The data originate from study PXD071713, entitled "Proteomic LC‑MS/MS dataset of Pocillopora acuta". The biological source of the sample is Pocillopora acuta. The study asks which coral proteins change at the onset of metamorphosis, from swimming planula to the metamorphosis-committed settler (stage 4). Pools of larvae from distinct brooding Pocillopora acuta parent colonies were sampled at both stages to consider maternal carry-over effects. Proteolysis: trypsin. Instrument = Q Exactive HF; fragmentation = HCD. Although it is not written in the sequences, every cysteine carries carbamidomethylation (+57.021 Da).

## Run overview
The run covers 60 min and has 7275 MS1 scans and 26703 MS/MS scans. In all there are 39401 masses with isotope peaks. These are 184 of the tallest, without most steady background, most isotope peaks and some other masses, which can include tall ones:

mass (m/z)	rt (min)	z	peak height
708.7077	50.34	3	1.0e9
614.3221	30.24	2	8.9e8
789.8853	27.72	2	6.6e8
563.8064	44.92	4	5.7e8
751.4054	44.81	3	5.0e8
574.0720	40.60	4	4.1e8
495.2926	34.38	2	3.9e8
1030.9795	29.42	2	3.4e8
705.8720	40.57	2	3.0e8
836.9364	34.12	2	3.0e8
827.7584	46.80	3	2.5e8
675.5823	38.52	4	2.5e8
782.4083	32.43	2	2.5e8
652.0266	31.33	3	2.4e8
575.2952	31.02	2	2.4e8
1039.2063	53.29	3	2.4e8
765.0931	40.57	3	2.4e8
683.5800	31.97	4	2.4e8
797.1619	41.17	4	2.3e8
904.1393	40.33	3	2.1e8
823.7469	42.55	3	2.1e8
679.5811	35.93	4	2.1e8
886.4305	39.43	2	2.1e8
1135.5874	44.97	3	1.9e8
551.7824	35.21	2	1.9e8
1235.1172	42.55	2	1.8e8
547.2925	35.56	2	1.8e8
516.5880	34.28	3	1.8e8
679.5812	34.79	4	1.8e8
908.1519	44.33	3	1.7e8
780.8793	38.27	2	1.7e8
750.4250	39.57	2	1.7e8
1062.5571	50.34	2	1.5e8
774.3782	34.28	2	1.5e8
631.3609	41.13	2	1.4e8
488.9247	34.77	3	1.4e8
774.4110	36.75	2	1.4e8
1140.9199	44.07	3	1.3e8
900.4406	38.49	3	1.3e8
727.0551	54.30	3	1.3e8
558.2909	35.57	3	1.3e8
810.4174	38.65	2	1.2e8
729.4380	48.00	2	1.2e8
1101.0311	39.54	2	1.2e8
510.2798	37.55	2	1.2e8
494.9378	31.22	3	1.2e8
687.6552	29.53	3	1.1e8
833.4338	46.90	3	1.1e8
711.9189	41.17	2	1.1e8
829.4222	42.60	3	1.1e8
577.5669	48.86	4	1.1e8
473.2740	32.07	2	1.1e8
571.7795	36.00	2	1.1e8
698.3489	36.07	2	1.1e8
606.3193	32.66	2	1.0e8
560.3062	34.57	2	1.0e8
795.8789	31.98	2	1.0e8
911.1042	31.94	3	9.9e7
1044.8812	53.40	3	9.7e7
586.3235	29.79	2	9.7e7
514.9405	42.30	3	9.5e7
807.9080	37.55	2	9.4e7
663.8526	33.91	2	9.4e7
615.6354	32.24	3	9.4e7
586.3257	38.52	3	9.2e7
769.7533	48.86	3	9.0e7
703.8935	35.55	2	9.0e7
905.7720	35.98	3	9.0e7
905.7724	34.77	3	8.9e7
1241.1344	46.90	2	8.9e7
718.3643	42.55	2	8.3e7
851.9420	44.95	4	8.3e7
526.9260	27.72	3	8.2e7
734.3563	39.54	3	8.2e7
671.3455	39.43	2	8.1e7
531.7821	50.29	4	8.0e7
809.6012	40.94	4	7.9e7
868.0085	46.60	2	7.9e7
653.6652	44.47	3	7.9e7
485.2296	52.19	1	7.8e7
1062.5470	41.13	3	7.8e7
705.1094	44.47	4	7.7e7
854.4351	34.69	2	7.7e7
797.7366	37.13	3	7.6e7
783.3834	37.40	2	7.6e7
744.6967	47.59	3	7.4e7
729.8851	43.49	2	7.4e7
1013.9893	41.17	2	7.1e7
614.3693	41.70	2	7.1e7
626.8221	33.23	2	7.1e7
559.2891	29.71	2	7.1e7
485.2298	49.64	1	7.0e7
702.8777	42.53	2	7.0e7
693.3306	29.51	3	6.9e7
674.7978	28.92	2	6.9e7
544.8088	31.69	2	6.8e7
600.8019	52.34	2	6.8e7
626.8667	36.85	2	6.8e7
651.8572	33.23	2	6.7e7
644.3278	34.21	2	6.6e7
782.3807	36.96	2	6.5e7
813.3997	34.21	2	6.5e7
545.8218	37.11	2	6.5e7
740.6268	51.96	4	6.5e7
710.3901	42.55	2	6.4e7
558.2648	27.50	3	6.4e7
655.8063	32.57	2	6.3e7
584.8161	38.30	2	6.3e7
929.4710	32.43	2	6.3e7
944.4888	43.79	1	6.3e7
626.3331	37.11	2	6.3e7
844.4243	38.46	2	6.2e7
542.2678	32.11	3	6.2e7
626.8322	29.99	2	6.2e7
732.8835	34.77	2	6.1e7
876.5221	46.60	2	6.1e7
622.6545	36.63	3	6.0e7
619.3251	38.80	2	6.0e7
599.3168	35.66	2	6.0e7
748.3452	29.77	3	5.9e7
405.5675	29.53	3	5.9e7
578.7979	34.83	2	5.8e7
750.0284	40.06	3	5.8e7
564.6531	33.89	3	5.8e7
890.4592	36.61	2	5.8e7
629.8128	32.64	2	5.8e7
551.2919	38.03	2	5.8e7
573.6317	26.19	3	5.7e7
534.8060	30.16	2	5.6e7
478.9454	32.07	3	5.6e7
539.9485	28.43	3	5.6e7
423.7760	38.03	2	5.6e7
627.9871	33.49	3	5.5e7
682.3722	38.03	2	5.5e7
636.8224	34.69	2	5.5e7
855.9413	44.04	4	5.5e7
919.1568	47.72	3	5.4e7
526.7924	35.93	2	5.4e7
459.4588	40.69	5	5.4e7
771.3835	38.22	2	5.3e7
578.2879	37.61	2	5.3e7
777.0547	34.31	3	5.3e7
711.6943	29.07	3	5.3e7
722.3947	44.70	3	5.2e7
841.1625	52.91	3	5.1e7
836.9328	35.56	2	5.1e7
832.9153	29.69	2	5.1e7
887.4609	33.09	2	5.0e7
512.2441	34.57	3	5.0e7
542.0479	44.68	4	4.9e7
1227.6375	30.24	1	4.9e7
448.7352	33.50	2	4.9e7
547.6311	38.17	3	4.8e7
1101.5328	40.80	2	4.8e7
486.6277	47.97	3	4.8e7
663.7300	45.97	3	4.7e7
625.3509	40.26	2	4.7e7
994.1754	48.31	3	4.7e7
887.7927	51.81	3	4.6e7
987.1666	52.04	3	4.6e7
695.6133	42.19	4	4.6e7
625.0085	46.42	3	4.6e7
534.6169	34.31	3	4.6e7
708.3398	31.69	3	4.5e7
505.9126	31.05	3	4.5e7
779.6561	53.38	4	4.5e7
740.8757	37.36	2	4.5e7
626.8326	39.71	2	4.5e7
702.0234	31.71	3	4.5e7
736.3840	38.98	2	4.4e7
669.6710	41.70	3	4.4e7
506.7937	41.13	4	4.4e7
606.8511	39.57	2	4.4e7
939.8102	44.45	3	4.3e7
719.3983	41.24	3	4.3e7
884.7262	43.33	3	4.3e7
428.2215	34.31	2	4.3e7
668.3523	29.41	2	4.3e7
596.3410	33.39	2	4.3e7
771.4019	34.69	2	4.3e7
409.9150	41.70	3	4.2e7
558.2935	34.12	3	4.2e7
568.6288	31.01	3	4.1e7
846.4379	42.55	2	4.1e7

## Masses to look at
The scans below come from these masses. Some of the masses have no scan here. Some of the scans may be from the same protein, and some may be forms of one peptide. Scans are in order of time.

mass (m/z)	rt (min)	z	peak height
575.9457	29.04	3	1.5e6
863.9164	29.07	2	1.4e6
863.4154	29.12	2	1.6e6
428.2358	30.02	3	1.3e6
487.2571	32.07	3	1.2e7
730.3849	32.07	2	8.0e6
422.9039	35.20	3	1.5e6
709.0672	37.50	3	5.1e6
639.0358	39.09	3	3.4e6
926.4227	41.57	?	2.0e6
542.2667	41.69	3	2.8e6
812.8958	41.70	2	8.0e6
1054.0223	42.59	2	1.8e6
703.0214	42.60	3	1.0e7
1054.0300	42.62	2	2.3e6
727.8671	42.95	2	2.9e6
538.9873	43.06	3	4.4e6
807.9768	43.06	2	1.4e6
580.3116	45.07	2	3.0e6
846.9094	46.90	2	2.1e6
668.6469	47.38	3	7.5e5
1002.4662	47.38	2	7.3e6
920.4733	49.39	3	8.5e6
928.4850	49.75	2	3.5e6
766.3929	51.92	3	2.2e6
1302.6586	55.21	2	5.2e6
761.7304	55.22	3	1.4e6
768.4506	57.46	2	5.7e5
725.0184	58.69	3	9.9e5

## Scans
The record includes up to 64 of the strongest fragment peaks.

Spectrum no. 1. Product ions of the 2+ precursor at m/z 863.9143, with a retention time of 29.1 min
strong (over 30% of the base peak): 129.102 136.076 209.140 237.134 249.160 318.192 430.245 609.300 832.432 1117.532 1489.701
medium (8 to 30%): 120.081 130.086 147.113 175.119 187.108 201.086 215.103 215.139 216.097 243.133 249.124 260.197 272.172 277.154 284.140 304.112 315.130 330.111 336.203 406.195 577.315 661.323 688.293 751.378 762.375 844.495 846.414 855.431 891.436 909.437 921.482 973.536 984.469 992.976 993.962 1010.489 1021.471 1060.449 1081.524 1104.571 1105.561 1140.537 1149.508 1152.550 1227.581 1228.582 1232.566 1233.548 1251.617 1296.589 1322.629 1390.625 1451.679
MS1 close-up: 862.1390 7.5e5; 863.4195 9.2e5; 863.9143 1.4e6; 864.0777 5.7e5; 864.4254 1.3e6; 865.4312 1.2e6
Sequence: HVVSADPEGEQFPWK isolated at M+1 (99%)
Fragment ions: 120.081 F immonium; 129.102 y1-H2O; 130.086 y1-NH3; 147.113 y1; 187.108 internal VS; 209.140 a2; 237.134 b2; 284.140 internal PW; 315.130 internal GEQ; 318.192 b3-H2O; 336.203 b3; 430.245 y3; 577.315 y4; 609.300 b6; 688.293 internal PEGEQF; 891.436 y7; 1117.532 y9; 1149.508 b11; 1232.566 y10; 1296.589 b12; 1390.625 y12; 1489.701 y13

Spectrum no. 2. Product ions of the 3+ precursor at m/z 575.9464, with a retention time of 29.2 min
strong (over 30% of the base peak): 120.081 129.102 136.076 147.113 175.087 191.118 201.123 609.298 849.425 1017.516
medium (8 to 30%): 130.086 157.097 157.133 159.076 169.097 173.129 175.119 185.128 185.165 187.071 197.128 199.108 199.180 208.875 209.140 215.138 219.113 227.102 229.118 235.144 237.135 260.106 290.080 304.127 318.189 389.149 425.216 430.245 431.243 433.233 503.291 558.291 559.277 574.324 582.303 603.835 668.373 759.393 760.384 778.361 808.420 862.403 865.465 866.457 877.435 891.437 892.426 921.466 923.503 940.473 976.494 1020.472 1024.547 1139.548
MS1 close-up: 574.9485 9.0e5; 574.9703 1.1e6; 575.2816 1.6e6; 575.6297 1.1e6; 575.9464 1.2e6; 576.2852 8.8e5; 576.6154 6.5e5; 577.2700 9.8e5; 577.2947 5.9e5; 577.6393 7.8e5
Sequence: HVVSADPEGEQFPWK (99%)
Fragment ions: 120.081 F immonium; 129.102 y1-H2O; 130.086 y1-NH3; 147.113 y1; 209.140 a2; 237.135 b2; 318.189 b3-H2O; 430.245 y3; 559.277 y9(2+); 609.298 b6; 891.437 y7; 892.426 b9; 1020.472 y8

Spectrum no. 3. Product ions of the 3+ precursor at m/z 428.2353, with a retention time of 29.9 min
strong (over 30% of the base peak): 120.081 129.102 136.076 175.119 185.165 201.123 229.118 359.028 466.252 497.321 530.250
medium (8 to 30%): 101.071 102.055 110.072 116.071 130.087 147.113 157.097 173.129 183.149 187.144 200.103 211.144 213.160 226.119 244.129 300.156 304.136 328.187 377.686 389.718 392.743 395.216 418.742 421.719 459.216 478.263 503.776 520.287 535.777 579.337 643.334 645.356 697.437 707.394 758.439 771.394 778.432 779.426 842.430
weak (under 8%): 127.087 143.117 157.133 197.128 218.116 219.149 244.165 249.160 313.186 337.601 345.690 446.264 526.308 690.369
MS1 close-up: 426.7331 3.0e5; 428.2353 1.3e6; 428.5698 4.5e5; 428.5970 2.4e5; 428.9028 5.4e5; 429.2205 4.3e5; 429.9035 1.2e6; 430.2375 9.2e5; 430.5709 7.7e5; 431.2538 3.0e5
Sequence: VLDLAQIAHM[Oxidation]R (99%)
Fragment ions: 101.071 Q immonium; 110.072 H immonium; 175.119 y1; 185.165 a2; 213.160 b2; 300.156 internal DLA; 313.186 internal LAQ; 328.187 b3; 377.686 y6-NH3(2+); 389.718 y7-CH4SO(2+); 395.216 y10(3+); 421.719 y7(2+); 446.264 y8-CH4SO(2+); 459.216 y3; 466.252 y4-CH4SO; 478.263 y8(2+); 503.776 y9-CH4SO(2+); 530.250 y4; 535.777 y9(2+); 579.337 y5-CH4SO; 643.334 y5; 707.394 y6-CH4SO; 771.394 y6; 778.432 y7-CH4SO; 842.430 y7

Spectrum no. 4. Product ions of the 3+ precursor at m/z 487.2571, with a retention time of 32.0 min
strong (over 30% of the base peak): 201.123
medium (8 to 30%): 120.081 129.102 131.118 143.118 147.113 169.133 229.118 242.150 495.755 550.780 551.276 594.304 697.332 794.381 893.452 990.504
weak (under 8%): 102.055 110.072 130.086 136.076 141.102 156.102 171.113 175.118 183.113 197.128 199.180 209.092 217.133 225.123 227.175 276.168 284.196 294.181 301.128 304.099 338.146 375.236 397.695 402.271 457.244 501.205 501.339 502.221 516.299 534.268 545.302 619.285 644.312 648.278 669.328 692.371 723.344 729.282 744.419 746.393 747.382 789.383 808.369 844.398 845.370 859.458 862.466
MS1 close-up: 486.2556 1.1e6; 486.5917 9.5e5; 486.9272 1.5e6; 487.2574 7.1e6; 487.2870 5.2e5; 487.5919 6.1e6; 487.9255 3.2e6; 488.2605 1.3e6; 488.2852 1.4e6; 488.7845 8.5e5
Sequence: DIIQPVAEHYFK (99%)
Fragment ions: 102.055 E immonium; 110.072 H immonium; 120.081 F immonium; 129.102 y1-H2O; 130.086 y1-NH3; 136.076 Y immonium; 143.118 internal VA-CO; 147.113 y1; 169.133 internal PV-CO; 171.113 internal VA; 197.128 internal PV; 199.180 internal II-CO; 201.123 a2; 227.175 internal II; 229.118 b2; 242.150 internal IQ; 276.168 y2-H2O; 294.181 y2; 301.128 internal HY; 338.146 internal AEH; 397.695 y6(2+); 457.244 y3; 495.755 y8(2+); 501.205 internal AEHY; 534.268 internal PVAEH; 550.780 y9-H2O(2+); 551.276 y9-NH3(2+); 594.304 y4; 697.332 internal PVAEHY; 723.344 y5; 794.381 y6; 893.452 y7; 990.504 y8

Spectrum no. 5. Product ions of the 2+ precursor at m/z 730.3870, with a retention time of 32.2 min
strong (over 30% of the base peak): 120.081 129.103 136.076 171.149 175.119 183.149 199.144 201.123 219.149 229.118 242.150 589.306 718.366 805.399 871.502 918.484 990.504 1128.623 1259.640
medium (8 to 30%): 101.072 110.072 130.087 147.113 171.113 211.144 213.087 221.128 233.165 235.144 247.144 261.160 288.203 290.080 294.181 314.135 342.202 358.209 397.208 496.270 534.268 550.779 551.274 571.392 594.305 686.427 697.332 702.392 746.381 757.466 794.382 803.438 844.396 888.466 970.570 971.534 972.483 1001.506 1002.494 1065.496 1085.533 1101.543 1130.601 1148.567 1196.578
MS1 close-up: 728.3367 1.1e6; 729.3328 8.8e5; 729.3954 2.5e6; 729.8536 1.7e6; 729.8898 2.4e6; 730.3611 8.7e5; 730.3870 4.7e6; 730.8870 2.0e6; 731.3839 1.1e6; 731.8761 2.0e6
Same neutral mass as scan 4, at another charge and at about the same time. Shared peaks include scan 4's b2, y1, y2, y4, y6 and y8.
Sequence: DIIQPVAEHYFK (90%)
Fragment ions: 101.072 Q immonium; 110.072 H immonium; 120.081 F immonium; 129.103 y1-H2O; 130.087 y1-NH3; 136.076 Y immonium; 147.113 y1; 201.123 a2; 229.118 b2; 294.181 y2; 342.202 b3; 397.208 internal PVAE; 534.268 internal PVAEH; 550.779 y9-H2O(2+); 551.274 y9-NH3(2+); 594.305 y4; 697.332 internal PVAEHY; 794.382 y6; 990.504 y8; 1101.543 y9-NH3; 1148.567 b10-H2O

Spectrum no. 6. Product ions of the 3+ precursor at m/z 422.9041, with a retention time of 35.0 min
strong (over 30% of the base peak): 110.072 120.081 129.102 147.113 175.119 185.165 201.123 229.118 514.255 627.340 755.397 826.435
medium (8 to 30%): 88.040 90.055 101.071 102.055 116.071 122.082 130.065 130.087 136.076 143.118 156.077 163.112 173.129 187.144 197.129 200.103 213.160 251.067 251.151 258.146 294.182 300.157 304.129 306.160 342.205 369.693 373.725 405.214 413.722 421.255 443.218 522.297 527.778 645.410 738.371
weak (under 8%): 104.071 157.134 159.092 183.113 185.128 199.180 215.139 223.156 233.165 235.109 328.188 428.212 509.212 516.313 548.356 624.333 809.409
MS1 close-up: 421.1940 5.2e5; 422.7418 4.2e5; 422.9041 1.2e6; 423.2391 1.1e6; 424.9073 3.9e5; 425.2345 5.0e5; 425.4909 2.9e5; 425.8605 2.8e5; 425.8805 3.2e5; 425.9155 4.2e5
Compared with scan 3, this peptide measures about 15.99 Da lighter. The peaks in common include that scan's b2, b3 and y1. Shifted by that mass: scan 3's y3 to 443.218, y4 to 514.255, y5 to 627.340, y6 to 755.397, y7 to 826.435.
Sequence: VLDLAQIAHMR (99%)
Fragment ions: 88.040 D immonium; 101.071 Q immonium; 110.072 H immonium; 175.119 y1; 185.165 a2; 213.160 b2; 300.157 internal DLA; 306.160 y2; 328.188 b3; 342.205 internal LDL; 369.693 y6-NH3(2+); 413.722 y7(2+); 428.212 internal DLAQ; 443.218 y3; 514.255 y4; 527.778 y9(2+); 627.340 y5; 738.371 y6-NH3; 755.397 y6; 809.409 y7-NH3; 826.435 y7

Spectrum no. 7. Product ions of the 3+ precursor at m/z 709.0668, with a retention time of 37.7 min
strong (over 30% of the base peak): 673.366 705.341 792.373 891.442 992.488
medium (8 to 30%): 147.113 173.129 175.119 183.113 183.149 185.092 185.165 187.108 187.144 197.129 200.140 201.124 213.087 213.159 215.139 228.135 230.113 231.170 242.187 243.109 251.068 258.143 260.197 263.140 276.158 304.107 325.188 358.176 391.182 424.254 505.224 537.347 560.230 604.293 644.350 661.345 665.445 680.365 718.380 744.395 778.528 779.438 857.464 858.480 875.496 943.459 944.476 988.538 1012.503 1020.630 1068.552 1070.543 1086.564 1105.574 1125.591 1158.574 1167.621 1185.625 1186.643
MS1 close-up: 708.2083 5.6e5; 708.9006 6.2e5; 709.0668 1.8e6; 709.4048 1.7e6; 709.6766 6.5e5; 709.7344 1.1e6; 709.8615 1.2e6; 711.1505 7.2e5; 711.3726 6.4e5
Sequence: LKPLNVINQLTVSTVNDEK (99%)
Fragment ions: 147.113 y1; 242.187 b2; 258.143 y2-H2O; 276.158 y2; 325.188 internal PLN; 391.182 y3; 424.254 internal PLNV; 505.224 y4; 604.293 y5; 705.341 y6; 792.373 y7; 891.442 y8; 992.488 y9; 1020.630 b9; 1105.574 y10

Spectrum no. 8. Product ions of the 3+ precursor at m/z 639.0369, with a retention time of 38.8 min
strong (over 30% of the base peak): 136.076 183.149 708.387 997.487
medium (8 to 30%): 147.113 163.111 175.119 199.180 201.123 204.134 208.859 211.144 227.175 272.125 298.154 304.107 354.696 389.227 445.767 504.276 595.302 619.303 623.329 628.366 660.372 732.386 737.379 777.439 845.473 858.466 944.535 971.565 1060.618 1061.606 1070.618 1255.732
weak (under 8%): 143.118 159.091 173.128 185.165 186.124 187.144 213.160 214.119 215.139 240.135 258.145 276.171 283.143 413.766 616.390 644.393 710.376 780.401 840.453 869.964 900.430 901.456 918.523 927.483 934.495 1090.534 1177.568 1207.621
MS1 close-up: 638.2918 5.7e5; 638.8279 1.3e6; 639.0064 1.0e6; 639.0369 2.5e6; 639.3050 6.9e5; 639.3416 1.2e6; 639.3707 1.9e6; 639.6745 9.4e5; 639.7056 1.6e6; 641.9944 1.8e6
Sequence: FKVDGIPTLVILDGKDGK (99%)
Fragment ions: 147.113 y1; 186.124 y2-H2O; 204.134 y2; 272.125 internal VDG; 276.171 b2; 504.276 y5; 619.303 y6; 628.366 y12(2+); 660.372 b6; 732.386 y7; 840.453 b8-H2O; 845.473 y8; 858.466 b8; 944.535 y9; 971.565 b9; 1070.618 b10; 1255.732 y12
Probably co-isolated: IPRPPM[Oxidation]PIPYNPFFGR, charge 3, m/z 639.01; its peaks: 175.119 y1; 211.144 b2; 623.329 y5; 708.387 b6; 900.430 y7; 918.523 b8; 997.487 y8; 1207.621 y10

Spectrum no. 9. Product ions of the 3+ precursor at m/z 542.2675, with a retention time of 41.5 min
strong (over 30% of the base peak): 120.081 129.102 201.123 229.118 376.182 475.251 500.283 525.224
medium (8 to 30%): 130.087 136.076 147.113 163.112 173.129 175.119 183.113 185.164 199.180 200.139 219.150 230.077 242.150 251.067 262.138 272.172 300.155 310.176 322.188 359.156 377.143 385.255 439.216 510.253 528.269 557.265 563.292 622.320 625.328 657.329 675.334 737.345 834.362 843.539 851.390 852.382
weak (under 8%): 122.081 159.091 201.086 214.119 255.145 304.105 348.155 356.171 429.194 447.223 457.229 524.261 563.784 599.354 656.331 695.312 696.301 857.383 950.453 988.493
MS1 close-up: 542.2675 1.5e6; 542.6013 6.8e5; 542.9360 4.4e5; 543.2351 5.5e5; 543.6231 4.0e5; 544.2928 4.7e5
Sequence: EVVEAFVNDFVNDK (99%)
Fragment ions: 120.081 F immonium; 129.102 y1-H2O; 130.087 y1-NH3; 147.113 y1; 201.086 internal EA; 201.123 a2; 214.119 internal VN; 229.118 b2; 230.077 internal ND; 262.138 y2; 300.155 internal VEA; 310.176 b3-H2O; 348.155 internal EAF; 359.156 y3-NH3; 376.182 y3; 377.143 internal NDF; 439.216 b4-H2O; 447.223 internal VEAF; 457.229 b4; 475.251 y4; 510.253 b5-H2O; 528.269 b5; 622.320 y5; 657.329 b6-H2O; 675.334 b6; 737.345 y6; 834.362 y7-NH3; 851.390 y7; 950.453 y8

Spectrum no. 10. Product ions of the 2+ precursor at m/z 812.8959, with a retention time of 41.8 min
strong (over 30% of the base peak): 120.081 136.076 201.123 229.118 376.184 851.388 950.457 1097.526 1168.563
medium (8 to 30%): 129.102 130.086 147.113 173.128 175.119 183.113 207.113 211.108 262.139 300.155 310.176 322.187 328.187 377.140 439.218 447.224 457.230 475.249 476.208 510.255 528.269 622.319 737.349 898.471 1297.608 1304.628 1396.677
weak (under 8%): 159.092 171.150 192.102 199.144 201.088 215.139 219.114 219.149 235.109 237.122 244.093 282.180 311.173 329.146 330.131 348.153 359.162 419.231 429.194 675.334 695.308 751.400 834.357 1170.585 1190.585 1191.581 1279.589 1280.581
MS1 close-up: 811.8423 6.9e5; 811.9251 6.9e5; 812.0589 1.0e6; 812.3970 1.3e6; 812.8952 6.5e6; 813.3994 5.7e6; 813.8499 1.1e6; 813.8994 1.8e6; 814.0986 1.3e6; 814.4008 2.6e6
The same neutral mass as scan 9, at another charge and at about the same time. Recurring here: that scan's y1, y2, y3, y4, y5, y6, y7 and y8.
Sequence: EVVEAFVNDFVNDK (99%)
Fragment ions: 120.081 F immonium; 129.102 y1-H2O; 130.086 y1-NH3; 147.113 y1; 171.150 internal VV-CO; 199.144 internal VV; 201.088 internal EA; 201.123 a2; 211.108 b2-H2O; 219.114 internal AF; 229.118 b2; 262.139 y2; 300.155 internal VEA; 310.176 b3-H2O; 328.187 b3; 329.146 internal VND; 348.153 internal EAF; 376.184 y3; 439.218 b4-H2O; 447.224 internal VEAF; 457.230 b4; 475.249 y4; 510.255 b5-H2O; 528.269 b5; 622.319 y5; 675.334 b6; 737.349 y6; 834.357 y7-NH3; 851.388 y7; 950.457 y8; 1097.526 y9; 1168.563 y10; 1279.589 y11-H2O; 1280.581 y11-NH3; 1297.608 y11; 1396.677 y12

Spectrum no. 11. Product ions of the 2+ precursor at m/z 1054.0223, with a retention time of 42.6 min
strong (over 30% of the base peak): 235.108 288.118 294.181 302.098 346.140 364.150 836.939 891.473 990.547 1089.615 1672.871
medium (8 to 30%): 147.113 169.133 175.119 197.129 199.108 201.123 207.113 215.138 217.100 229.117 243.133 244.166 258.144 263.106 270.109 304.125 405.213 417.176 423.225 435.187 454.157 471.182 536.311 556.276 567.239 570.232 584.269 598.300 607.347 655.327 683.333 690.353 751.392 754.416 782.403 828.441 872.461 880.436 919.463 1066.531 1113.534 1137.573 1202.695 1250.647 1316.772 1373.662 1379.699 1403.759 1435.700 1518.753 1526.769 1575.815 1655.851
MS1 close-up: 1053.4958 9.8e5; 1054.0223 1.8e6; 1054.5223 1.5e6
Sequence: FSEAPGDSNIVVHFAIEFK (90%)
Fragment ions: 147.113 y1; 207.113 a2; 215.138 internal IE-CO; 217.100 b2-H2O; 235.108 b2; 243.133 internal IE; 270.109 internal PGD; 288.118 internal SEA; 294.181 y2; 346.140 b3-H2O; 364.150 b3; 405.213 y3-H2O; 417.176 b4-H2O; 423.225 y3; 435.187 b4; 471.182 internal PGDSN; 536.311 y4; 584.269 internal PGDSNI; 607.347 y5; 751.392 y13-NH3(2+); 754.416 y6; 836.939 y15(2+); 872.461 y16(2+); 891.473 y7; 990.547 y8; 1089.615 y9; 1202.695 y10; 1403.759 y12; 1575.815 y14; 1655.851 y15-NH3; 1672.871 y15

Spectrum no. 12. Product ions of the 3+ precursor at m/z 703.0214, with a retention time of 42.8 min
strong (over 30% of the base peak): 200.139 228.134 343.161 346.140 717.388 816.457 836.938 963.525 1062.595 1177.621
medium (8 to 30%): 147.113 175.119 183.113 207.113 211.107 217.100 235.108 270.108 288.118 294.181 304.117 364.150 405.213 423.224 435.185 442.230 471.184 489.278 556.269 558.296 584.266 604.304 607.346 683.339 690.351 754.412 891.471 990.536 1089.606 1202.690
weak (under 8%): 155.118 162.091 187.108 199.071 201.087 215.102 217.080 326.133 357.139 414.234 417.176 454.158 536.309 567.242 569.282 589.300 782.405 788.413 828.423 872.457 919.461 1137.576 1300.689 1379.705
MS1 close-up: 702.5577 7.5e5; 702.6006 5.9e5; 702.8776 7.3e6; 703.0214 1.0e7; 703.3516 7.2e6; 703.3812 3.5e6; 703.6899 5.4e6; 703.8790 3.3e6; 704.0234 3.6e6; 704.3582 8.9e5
The same neutral mass as scan 11, in a different charge state and at about the same time. Recurring here: scan 11's y5, y6, y7, y8, y9, y10, y15(2+) and y16(2+).
Sequence: FSEAPGDSNIVVHFAIEFK (99%)
Fragment ions: 147.113 y1; 207.113 a2; 217.100 b2-H2O; 235.108 b2; 270.108 internal PGD; 288.118 internal SEA; 294.181 y2; 346.140 b3-H2O; 357.139 internal PGDS; 364.150 b3; 405.213 y3-H2O; 414.234 internal SNIV; 417.176 b4-H2O; 423.224 y3; 435.185 b4; 471.184 internal PGDSN; 536.309 y4; 584.266 internal PGDSNI; 607.346 y5; 754.412 y6; 788.413 y14(2+); 828.423 y15-NH3(2+); 836.938 y15(2+); 872.457 y16(2+); 891.471 y7; 990.536 y8; 1089.606 y9; 1202.690 y10
Probably co-isolated: NLDVFVLDNSLR, charge 2, m/z 702.88; its peaks: 175.119 y1; 228.134 b2; 343.161 b3; 442.230 b4; 489.278 y4; 589.300 b5; 604.304 y5; 717.388 y6; 816.457 y7; 963.525 y8; 1062.595 y9; 1177.621 y10

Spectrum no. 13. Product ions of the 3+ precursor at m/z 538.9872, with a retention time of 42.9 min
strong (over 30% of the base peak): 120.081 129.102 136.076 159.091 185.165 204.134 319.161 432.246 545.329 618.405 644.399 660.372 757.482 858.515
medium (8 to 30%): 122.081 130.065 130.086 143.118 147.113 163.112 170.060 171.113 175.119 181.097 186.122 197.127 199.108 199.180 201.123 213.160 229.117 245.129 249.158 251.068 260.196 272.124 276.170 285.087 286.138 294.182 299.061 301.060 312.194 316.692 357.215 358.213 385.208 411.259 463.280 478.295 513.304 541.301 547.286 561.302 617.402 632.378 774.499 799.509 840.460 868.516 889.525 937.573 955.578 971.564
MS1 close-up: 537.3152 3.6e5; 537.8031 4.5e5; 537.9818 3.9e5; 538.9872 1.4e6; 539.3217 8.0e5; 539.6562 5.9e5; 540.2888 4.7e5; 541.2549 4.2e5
Relative to scan 8, the neutral mass is about 300.15 Da lighter. Recurring here: that scan's b2, b6, b9, y1 and y2. Shifted by that mass: that scan's y6 to 319.161 (y3 here), y7 to 432.246 (y4 here), y8 to 545.329 (y5 here), y9 to 644.399 (y6 here), y12 to 955.578 (y9 here).
Sequence: FKVDGIPTLVILDGK (99%)
Fragment ions: 120.081 F immonium; 129.102 y1-H2O; 130.086 y1-NH3; 143.118 internal GI-CO; 147.113 y1; 171.113 internal GI; 181.097 internal PT-H2O; 185.165 internal LV-CO; 186.122 y2-H2O; 199.108 internal PT; 201.123 internal LD-CO; 204.134 y2; 213.160 internal LV; 229.117 internal LD; 272.124 internal VDG; 276.170 b2; 286.138 internal DGI; 294.182 internal IPT-H2O; 312.194 internal IPT; 319.161 y3; 358.213 b3-NH3; 385.208 internal VDGI; 411.259 internal PTLV; 432.246 y4; 478.295 y9(2+); 545.329 y5; 547.286 b5; 632.378 a6; 644.399 y6; 660.372 b6; 757.482 y7; 840.460 b8-H2O; 937.573 y9-H2O; 955.578 y9; 971.564 b9

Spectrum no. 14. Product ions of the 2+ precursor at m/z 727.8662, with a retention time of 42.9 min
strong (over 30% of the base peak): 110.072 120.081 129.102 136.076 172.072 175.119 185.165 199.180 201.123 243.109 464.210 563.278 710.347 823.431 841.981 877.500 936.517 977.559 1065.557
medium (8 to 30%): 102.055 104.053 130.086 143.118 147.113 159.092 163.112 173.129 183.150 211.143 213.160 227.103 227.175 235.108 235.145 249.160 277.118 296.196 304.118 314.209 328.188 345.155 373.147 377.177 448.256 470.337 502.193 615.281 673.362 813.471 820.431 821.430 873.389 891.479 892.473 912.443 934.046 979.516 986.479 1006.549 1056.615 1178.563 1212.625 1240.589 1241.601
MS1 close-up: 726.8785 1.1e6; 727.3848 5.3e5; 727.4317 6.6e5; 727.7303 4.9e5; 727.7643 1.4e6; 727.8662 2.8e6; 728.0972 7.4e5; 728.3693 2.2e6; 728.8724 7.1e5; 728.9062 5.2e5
Sequence: GNAFEIIFVSSDR (99%)
Fragment ions: 102.055 E immonium; 120.081 F immonium; 172.072 b2; 175.119 y1; 199.180 internal II-CO; 227.175 internal II; 243.109 b3; 277.118 internal FE; 373.147 b4-NH3; 377.177 y3; 464.210 y4; 502.193 b5-NH3; 563.278 y5; 615.281 b6-NH3; 710.347 y6; 823.431 y7; 936.517 y8; 1065.557 y9; 1212.625 y10

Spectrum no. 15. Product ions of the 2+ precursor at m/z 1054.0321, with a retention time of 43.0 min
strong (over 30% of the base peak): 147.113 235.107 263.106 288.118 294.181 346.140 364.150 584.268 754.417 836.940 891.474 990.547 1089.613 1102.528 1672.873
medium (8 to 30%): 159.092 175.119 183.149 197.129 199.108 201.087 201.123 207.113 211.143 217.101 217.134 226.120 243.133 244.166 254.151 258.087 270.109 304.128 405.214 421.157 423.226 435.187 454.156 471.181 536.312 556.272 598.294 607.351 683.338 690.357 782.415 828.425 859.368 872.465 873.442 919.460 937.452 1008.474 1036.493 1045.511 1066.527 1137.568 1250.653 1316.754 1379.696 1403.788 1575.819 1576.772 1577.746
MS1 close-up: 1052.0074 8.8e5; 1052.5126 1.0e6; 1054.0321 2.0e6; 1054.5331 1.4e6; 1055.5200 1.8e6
The same neutral mass as scan 12, at another charge and at about the same time. Shared peaks include scan 12's y4, y5, y6, y7, y8, y9, y15(2+) and y16(2+).
Sequence: FSEAPGDSNIVVHFAIEFK (99%)
Fragment ions: 147.113 y1; 201.087 internal EA; 207.113 a2; 217.101 b2-H2O; 226.120 internal APG; 235.107 b2; 243.133 internal IE; 270.109 internal PGD; 288.118 internal SEA; 294.181 y2; 346.140 b3-H2O; 364.150 b3; 405.214 y3-H2O; 423.226 y3; 435.187 b4; 471.181 internal PGDSN; 536.312 y4; 584.268 internal PGDSNI; 607.351 y5; 754.417 y6; 828.425 y15-NH3(2+); 836.940 y15(2+); 872.465 y16(2+); 891.474 y7; 990.547 y8; 1045.511 prec-NH3(2+); 1089.613 y9; 1316.754 y11; 1403.788 y12; 1575.819 y14; 1672.873 y15

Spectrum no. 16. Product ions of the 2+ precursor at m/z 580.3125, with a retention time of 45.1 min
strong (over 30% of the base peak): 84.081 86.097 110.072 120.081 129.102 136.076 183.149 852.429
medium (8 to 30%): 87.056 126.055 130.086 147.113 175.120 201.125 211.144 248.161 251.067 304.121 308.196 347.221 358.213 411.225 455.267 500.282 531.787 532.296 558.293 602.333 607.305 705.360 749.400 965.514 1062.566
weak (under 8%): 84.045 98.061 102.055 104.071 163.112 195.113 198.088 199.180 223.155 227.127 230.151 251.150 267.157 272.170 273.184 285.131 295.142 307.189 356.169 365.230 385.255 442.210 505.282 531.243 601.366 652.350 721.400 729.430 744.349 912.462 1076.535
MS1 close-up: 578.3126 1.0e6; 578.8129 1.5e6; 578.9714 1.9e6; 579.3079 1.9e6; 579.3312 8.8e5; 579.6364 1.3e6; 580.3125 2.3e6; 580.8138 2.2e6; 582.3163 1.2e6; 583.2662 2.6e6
Sequence: PPLFFFYTK (99%)
Fragment ions: 84.081 K-NH3 immonium; 86.097 L/I immonium; 120.081 F immonium; 129.102 y1-H2O; 130.086 y1-NH3; 136.076 Y immonium; 147.113 y1; 183.149 internal PL-CO; 195.113 b2; 211.144 internal PL; 230.151 y2-H2O; 248.161 y2; 295.142 internal FF; 308.196 b3; 358.213 internal PLF; 411.225 y3; 442.210 internal FFF; 455.267 b4; 505.282 internal PLFF; 531.787 y8(2+); 558.293 y4; 602.333 b5; 652.350 internal PLFFF; 705.360 y5; 749.400 b6; 852.429 y6; 912.462 b7; 965.514 y7; 1062.566 y8

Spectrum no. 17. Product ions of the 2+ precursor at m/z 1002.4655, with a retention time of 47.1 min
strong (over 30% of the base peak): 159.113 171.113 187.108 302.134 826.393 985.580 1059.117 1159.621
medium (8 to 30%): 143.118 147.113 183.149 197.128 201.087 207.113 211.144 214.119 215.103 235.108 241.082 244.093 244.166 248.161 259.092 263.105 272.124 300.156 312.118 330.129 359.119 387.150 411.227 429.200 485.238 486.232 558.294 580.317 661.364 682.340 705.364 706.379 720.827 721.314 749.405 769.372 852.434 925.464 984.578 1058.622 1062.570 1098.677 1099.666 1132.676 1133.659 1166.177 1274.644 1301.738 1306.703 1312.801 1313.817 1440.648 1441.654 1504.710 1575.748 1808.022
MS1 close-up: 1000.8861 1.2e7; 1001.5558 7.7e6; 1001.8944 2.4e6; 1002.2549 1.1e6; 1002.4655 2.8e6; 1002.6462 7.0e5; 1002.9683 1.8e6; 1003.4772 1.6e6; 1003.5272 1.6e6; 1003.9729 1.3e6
Compared with scan 16, this peptide measures about 844.31 Da heavier. Recurring here: scan 16's y1, y2, y3, y4, y5, y6 and y8.
Sequence: VAEEADDDPPLFFFYTK (99%)
Fragment ions: 143.118 a2; 147.113 y1; 171.113 b2; 248.161 y2; 300.156 b3; 312.118 internal AEE-H2O; 330.129 internal AEE; 411.227 y3; 429.200 b4; 558.294 y4; 580.317 y9(2+); 705.364 y5; 749.405 internal PPLFFF; 852.434 y6; 1062.570 y8; 1159.621 y9; 1274.644 y10; 1504.710 y12; 1575.748 y13

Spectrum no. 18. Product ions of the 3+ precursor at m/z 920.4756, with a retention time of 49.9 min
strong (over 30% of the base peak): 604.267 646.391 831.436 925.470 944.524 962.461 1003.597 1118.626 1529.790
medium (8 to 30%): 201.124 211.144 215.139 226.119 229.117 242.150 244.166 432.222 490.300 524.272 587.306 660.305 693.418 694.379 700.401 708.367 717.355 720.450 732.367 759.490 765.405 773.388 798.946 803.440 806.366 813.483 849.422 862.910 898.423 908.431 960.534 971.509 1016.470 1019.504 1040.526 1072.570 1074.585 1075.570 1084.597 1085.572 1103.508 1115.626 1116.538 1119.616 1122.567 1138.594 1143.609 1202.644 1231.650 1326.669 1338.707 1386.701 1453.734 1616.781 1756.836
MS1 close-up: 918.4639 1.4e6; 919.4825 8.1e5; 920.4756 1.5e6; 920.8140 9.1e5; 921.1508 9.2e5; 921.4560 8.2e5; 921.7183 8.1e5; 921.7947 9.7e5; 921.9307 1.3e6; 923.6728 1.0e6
Sequence: REFELGVLQAYDGYDPFLGVTTLR (90%)
Fragment ions: 490.300 y4; 646.391 y6; 732.367 b6; 803.440 a7; 831.436 b7; 944.524 b8; 1003.597 y9; 1072.570 b9; 1115.626 a10; 1118.626 y10; 1143.609 b10; 1338.707 y12; 1453.734 y13; 1616.781 y14; 1756.836 b15

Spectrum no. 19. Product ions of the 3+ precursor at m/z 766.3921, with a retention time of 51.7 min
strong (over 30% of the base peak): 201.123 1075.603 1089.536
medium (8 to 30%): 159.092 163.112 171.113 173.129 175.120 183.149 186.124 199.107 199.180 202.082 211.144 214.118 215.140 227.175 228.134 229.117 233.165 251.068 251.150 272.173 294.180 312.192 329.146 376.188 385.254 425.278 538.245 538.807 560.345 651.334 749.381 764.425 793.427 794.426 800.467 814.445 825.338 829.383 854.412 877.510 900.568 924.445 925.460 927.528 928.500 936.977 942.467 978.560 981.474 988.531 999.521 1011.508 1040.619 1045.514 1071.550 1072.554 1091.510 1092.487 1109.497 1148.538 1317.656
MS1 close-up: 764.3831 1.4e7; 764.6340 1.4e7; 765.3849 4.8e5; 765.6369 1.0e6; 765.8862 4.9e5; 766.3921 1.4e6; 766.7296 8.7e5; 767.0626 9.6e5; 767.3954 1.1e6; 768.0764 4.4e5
Sequence: DLTQM[Oxidation]YGVQGIPTLILFDEK (90%)
Fragment ions: 201.123 a2; 229.117 b2; 294.180 internal IPT-H2O; 312.192 internal IPT; 376.188 internal LFD; 425.278 internal IPTL; 538.245 y4; 651.334 y5; 764.425 y6; 825.338 b7; 877.510 y7; 978.560 y8; 1075.603 y9; 1092.487 b10-NH3; 1109.497 b10

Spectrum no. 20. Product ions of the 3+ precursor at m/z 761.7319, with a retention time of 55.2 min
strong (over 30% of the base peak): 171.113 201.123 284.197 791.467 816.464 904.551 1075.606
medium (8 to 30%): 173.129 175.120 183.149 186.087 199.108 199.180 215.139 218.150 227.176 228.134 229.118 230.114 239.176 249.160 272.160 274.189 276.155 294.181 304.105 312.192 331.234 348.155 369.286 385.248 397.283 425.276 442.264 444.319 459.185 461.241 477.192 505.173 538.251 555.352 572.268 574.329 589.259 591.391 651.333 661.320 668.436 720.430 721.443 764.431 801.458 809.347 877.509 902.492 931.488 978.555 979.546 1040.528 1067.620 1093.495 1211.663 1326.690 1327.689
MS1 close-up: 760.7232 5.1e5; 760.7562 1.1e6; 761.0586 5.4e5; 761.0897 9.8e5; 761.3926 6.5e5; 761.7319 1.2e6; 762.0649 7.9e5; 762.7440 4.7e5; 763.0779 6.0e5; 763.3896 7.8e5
Sequence: DLTQMYGVQGIPTLILFDEK isolated at M+2 (99%)
Fragment ions: 201.123 a2; 229.118 b2; 276.155 y2; 294.181 internal IPT-H2O; 312.192 internal IPT; 425.276 internal IPTL; 538.251 y4; 589.259 b5; 651.333 y5; 764.431 y6; 809.347 b7; 877.509 y7; 978.555 y8; 1075.606 y9; 1093.495 b10

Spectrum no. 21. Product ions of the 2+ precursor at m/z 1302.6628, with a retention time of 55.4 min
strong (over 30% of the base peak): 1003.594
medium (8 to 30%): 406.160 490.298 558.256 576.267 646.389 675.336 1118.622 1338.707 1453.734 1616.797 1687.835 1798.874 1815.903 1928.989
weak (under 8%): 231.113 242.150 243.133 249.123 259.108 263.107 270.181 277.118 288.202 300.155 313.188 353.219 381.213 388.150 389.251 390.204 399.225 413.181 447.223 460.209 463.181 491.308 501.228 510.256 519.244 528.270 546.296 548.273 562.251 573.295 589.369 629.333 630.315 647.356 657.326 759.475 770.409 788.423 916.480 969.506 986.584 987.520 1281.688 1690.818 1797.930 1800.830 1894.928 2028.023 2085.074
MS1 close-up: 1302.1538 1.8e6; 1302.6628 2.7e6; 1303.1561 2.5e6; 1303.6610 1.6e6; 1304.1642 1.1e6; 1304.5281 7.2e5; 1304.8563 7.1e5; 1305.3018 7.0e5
Sequence: EFELGVLQAYDGYDPFLGVTTLR isolated at M+1 (99%)
Fragment ions: 242.150 internal LQ; 243.133 internal EL; 249.123 a2; 259.108 b2-H2O; 270.181 internal LGV; 277.118 b2; 288.202 y2; 300.155 internal ELG; 313.188 internal LQA; 388.150 b3-H2O; 389.251 y3; 390.204 internal FEL; 399.225 internal ELGV; 406.160 b3; 447.223 internal FELG; 490.298 y4; 519.244 b4; 548.273 a5; 558.256 b5-H2O; 576.267 b5; 589.369 y5; 646.389 y6; 657.326 b6-H2O; 675.336 b6; 759.475 y7; 770.409 b7-H2O; 788.423 b7; 916.480 b8; 969.506 b9-H2O; 987.520 b9; 1003.594 y9; 1118.622 y10; 1281.688 y11; 1338.707 y12; 1453.734 y13; 1616.797 y14; 1687.835 y15; 1798.874 y16-NH3; 1815.903 y16; 1928.989 y17; 2085.074 y19

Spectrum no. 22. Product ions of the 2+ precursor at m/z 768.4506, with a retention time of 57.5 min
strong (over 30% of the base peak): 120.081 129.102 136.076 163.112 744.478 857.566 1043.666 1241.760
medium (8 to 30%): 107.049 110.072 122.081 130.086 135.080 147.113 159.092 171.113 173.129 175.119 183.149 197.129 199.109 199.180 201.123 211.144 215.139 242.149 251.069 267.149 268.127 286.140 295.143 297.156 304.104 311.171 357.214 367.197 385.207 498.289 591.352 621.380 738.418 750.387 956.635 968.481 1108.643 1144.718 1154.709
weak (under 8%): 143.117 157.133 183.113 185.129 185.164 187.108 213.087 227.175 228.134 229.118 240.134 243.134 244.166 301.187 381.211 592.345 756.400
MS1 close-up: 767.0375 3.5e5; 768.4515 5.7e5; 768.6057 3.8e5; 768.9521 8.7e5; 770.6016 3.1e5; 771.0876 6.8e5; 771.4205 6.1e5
Sequence: FFPTSVLPIVIFR (99%)
Fragment ions: 120.081 F immonium; 175.119 y1; 267.149 a2; 286.140 internal PTS; 295.143 b2; 385.207 internal PTSV; 498.289 internal PTSVL; 621.380 y11(2+); 744.478 y6; 857.566 y7; 956.635 y8; 1043.666 y9; 1144.718 y10; 1241.760 y11

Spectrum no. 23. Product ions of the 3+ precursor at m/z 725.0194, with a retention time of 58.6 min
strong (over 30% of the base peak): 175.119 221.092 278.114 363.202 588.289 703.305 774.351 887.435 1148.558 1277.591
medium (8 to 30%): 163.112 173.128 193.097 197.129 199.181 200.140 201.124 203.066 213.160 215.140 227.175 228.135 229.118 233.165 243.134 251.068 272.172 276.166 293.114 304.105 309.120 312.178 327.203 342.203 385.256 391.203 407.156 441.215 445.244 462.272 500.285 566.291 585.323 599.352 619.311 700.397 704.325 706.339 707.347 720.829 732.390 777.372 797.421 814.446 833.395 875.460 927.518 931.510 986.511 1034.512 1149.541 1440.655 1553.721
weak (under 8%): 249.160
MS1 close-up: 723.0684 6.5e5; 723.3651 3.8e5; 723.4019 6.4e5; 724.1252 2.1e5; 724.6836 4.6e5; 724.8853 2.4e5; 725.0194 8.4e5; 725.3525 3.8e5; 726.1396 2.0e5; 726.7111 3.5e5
Sequence: YGGLVELYENFLADFEHR isolated at M+1 (99%)
Fragment ions: 175.119 y1; 193.097 a2; 201.124 internal VE-CO; 213.160 internal LV; 215.140 internal EL-CO; 221.092 b2; 228.135 internal GGL; 229.118 internal VE; 243.134 internal EL; 278.114 b3; 293.114 internal YE; 312.178 y2; 327.203 internal GGLV; 342.203 internal LVE; 363.202 a4; 391.203 b4; 407.156 internal YEN; 441.215 y3; 588.289 y4; 619.311 b6; 703.305 y5; 720.829 y11(2+); 732.390 b7; 774.351 y6; 777.372 y12(2+); 833.395 y13-NH3(2+); 887.435 y7; 1034.512 y8; 1148.558 y9; 1277.591 y10; 1440.655 y11; 1553.721 y12

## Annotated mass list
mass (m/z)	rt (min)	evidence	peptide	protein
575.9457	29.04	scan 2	HVVSADPEGEQFPWK	Nucleoredoxin (A0A3M6TIK7)
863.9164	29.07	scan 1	HVVSADPEGEQFPWK isolated at M+1	Nucleoredoxin (A0A3M6TIK7)
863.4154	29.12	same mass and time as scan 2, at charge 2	HVVSADPEGEQFPWK	Nucleoredoxin (A0A3M6TIK7)
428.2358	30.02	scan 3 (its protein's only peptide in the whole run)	VLDLAQIAHM[Oxidation]R	26S proteasome non-ATPase regulatory subunit 13 (A0A3M6TT67) (rests on one peptide)
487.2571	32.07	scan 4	DIIQPVAEHYFK	Nucleoredoxin (A0A3M6TIK7)
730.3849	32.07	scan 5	DIIQPVAEHYFK	Nucleoredoxin (A0A3M6TIK7)
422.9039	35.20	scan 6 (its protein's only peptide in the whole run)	VLDLAQIAHMR	26S proteasome non-ATPase regulatory subunit 13 (A0A3M6TT67) (rests on one peptide)
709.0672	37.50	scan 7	LKPLNVINQLTVSTVNDEK	Nucleoredoxin (A0A3M6TIK7)
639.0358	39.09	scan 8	FKVDGIPTLVILDGKDGK	Nucleoredoxin (A0A3M6TIK7)
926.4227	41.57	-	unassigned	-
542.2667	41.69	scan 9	EVVEAFVNDFVNDK	Nucleoredoxin (A0A3M6TIK7)
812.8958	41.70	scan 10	EVVEAFVNDFVNDK	Nucleoredoxin (A0A3M6TIK7)
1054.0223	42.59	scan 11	FSEAPGDSNIVVHFAIEFK	SEA domain-containing protein (A0A3M6TFQ3)
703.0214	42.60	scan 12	FSEAPGDSNIVVHFAIEFK	SEA domain-containing protein (A0A3M6TFQ3)
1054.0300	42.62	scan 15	FSEAPGDSNIVVHFAIEFK	SEA domain-containing protein (A0A3M6TFQ3)
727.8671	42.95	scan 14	GNAFEIIFVSSDR	Nucleoredoxin (A0A3M6TIK7)
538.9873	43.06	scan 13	FKVDGIPTLVILDGK	Nucleoredoxin (A0A3M6TIK7)
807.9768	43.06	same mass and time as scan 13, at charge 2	FKVDGIPTLVILDGK	Nucleoredoxin (A0A3M6TIK7)
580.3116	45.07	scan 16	PPLFFFYTK	Nucleoredoxin (A0A3M6TIK7)
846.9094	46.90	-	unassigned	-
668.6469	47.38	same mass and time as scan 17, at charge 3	VAEEADDDPPLFFFYTK	Nucleoredoxin (A0A3M6TIK7)
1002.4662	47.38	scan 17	VAEEADDDPPLFFFYTK	Nucleoredoxin (A0A3M6TIK7)
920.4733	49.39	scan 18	REFELGVLQAYDGYDPFLGVTTLR	SEA domain-containing protein (A0A3M6TFQ3)
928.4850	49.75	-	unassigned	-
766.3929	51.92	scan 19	DLTQM[Oxidation]YGVQGIPTLILFDEK	Nucleoredoxin (A0A3M6TIK7)
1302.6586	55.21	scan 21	EFELGVLQAYDGYDPFLGVTTLR isolated at M+1	SEA domain-containing protein (A0A3M6TFQ3)
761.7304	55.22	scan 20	DLTQMYGVQGIPTLILFDEK isolated at M+2	Nucleoredoxin (A0A3M6TIK7)
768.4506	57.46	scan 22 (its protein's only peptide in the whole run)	FFPTSVLPIVIFR	beta-N-acetylhexosaminidase (A0A3M6V268) (rests on one peptide)
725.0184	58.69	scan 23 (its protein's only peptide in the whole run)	YGGLVELYENFLADFEHR isolated at M+1	26S proteasome non-ATPase regulatory subunit 13 (A0A3M6TT67) (rests on one peptide)

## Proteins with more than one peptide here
- Scans 1, 2, 4, 5, 7, 8, 9, 10, 13, 14, 16, 17, 19 and 20: 10 peptides of Nucleoredoxin (pdam_00013998, A0A3M6TIK7, Pocillopora damicornis). These scans cover residues 106-123, 206-218, 244-263, 273-306, 324-352 and 399-412 of its 421 residues.
- Scans 3, 6 and 23: 2 peptides of 26S proteasome non-ATPase regulatory subunit 13 (pdam_00002710, A0A3M6TT67, Pocillopora damicornis). These scans cover residues 53-70 and 340-350 of its 376 residues.
- Scans 11, 12, 15, 18 and 21: 3 peptides of SEA domain-containing protein (pdam_00016631, A0A3M6TFQ3, Pocillopora damicornis). These scans cover residues 153-195 of its 331 residues.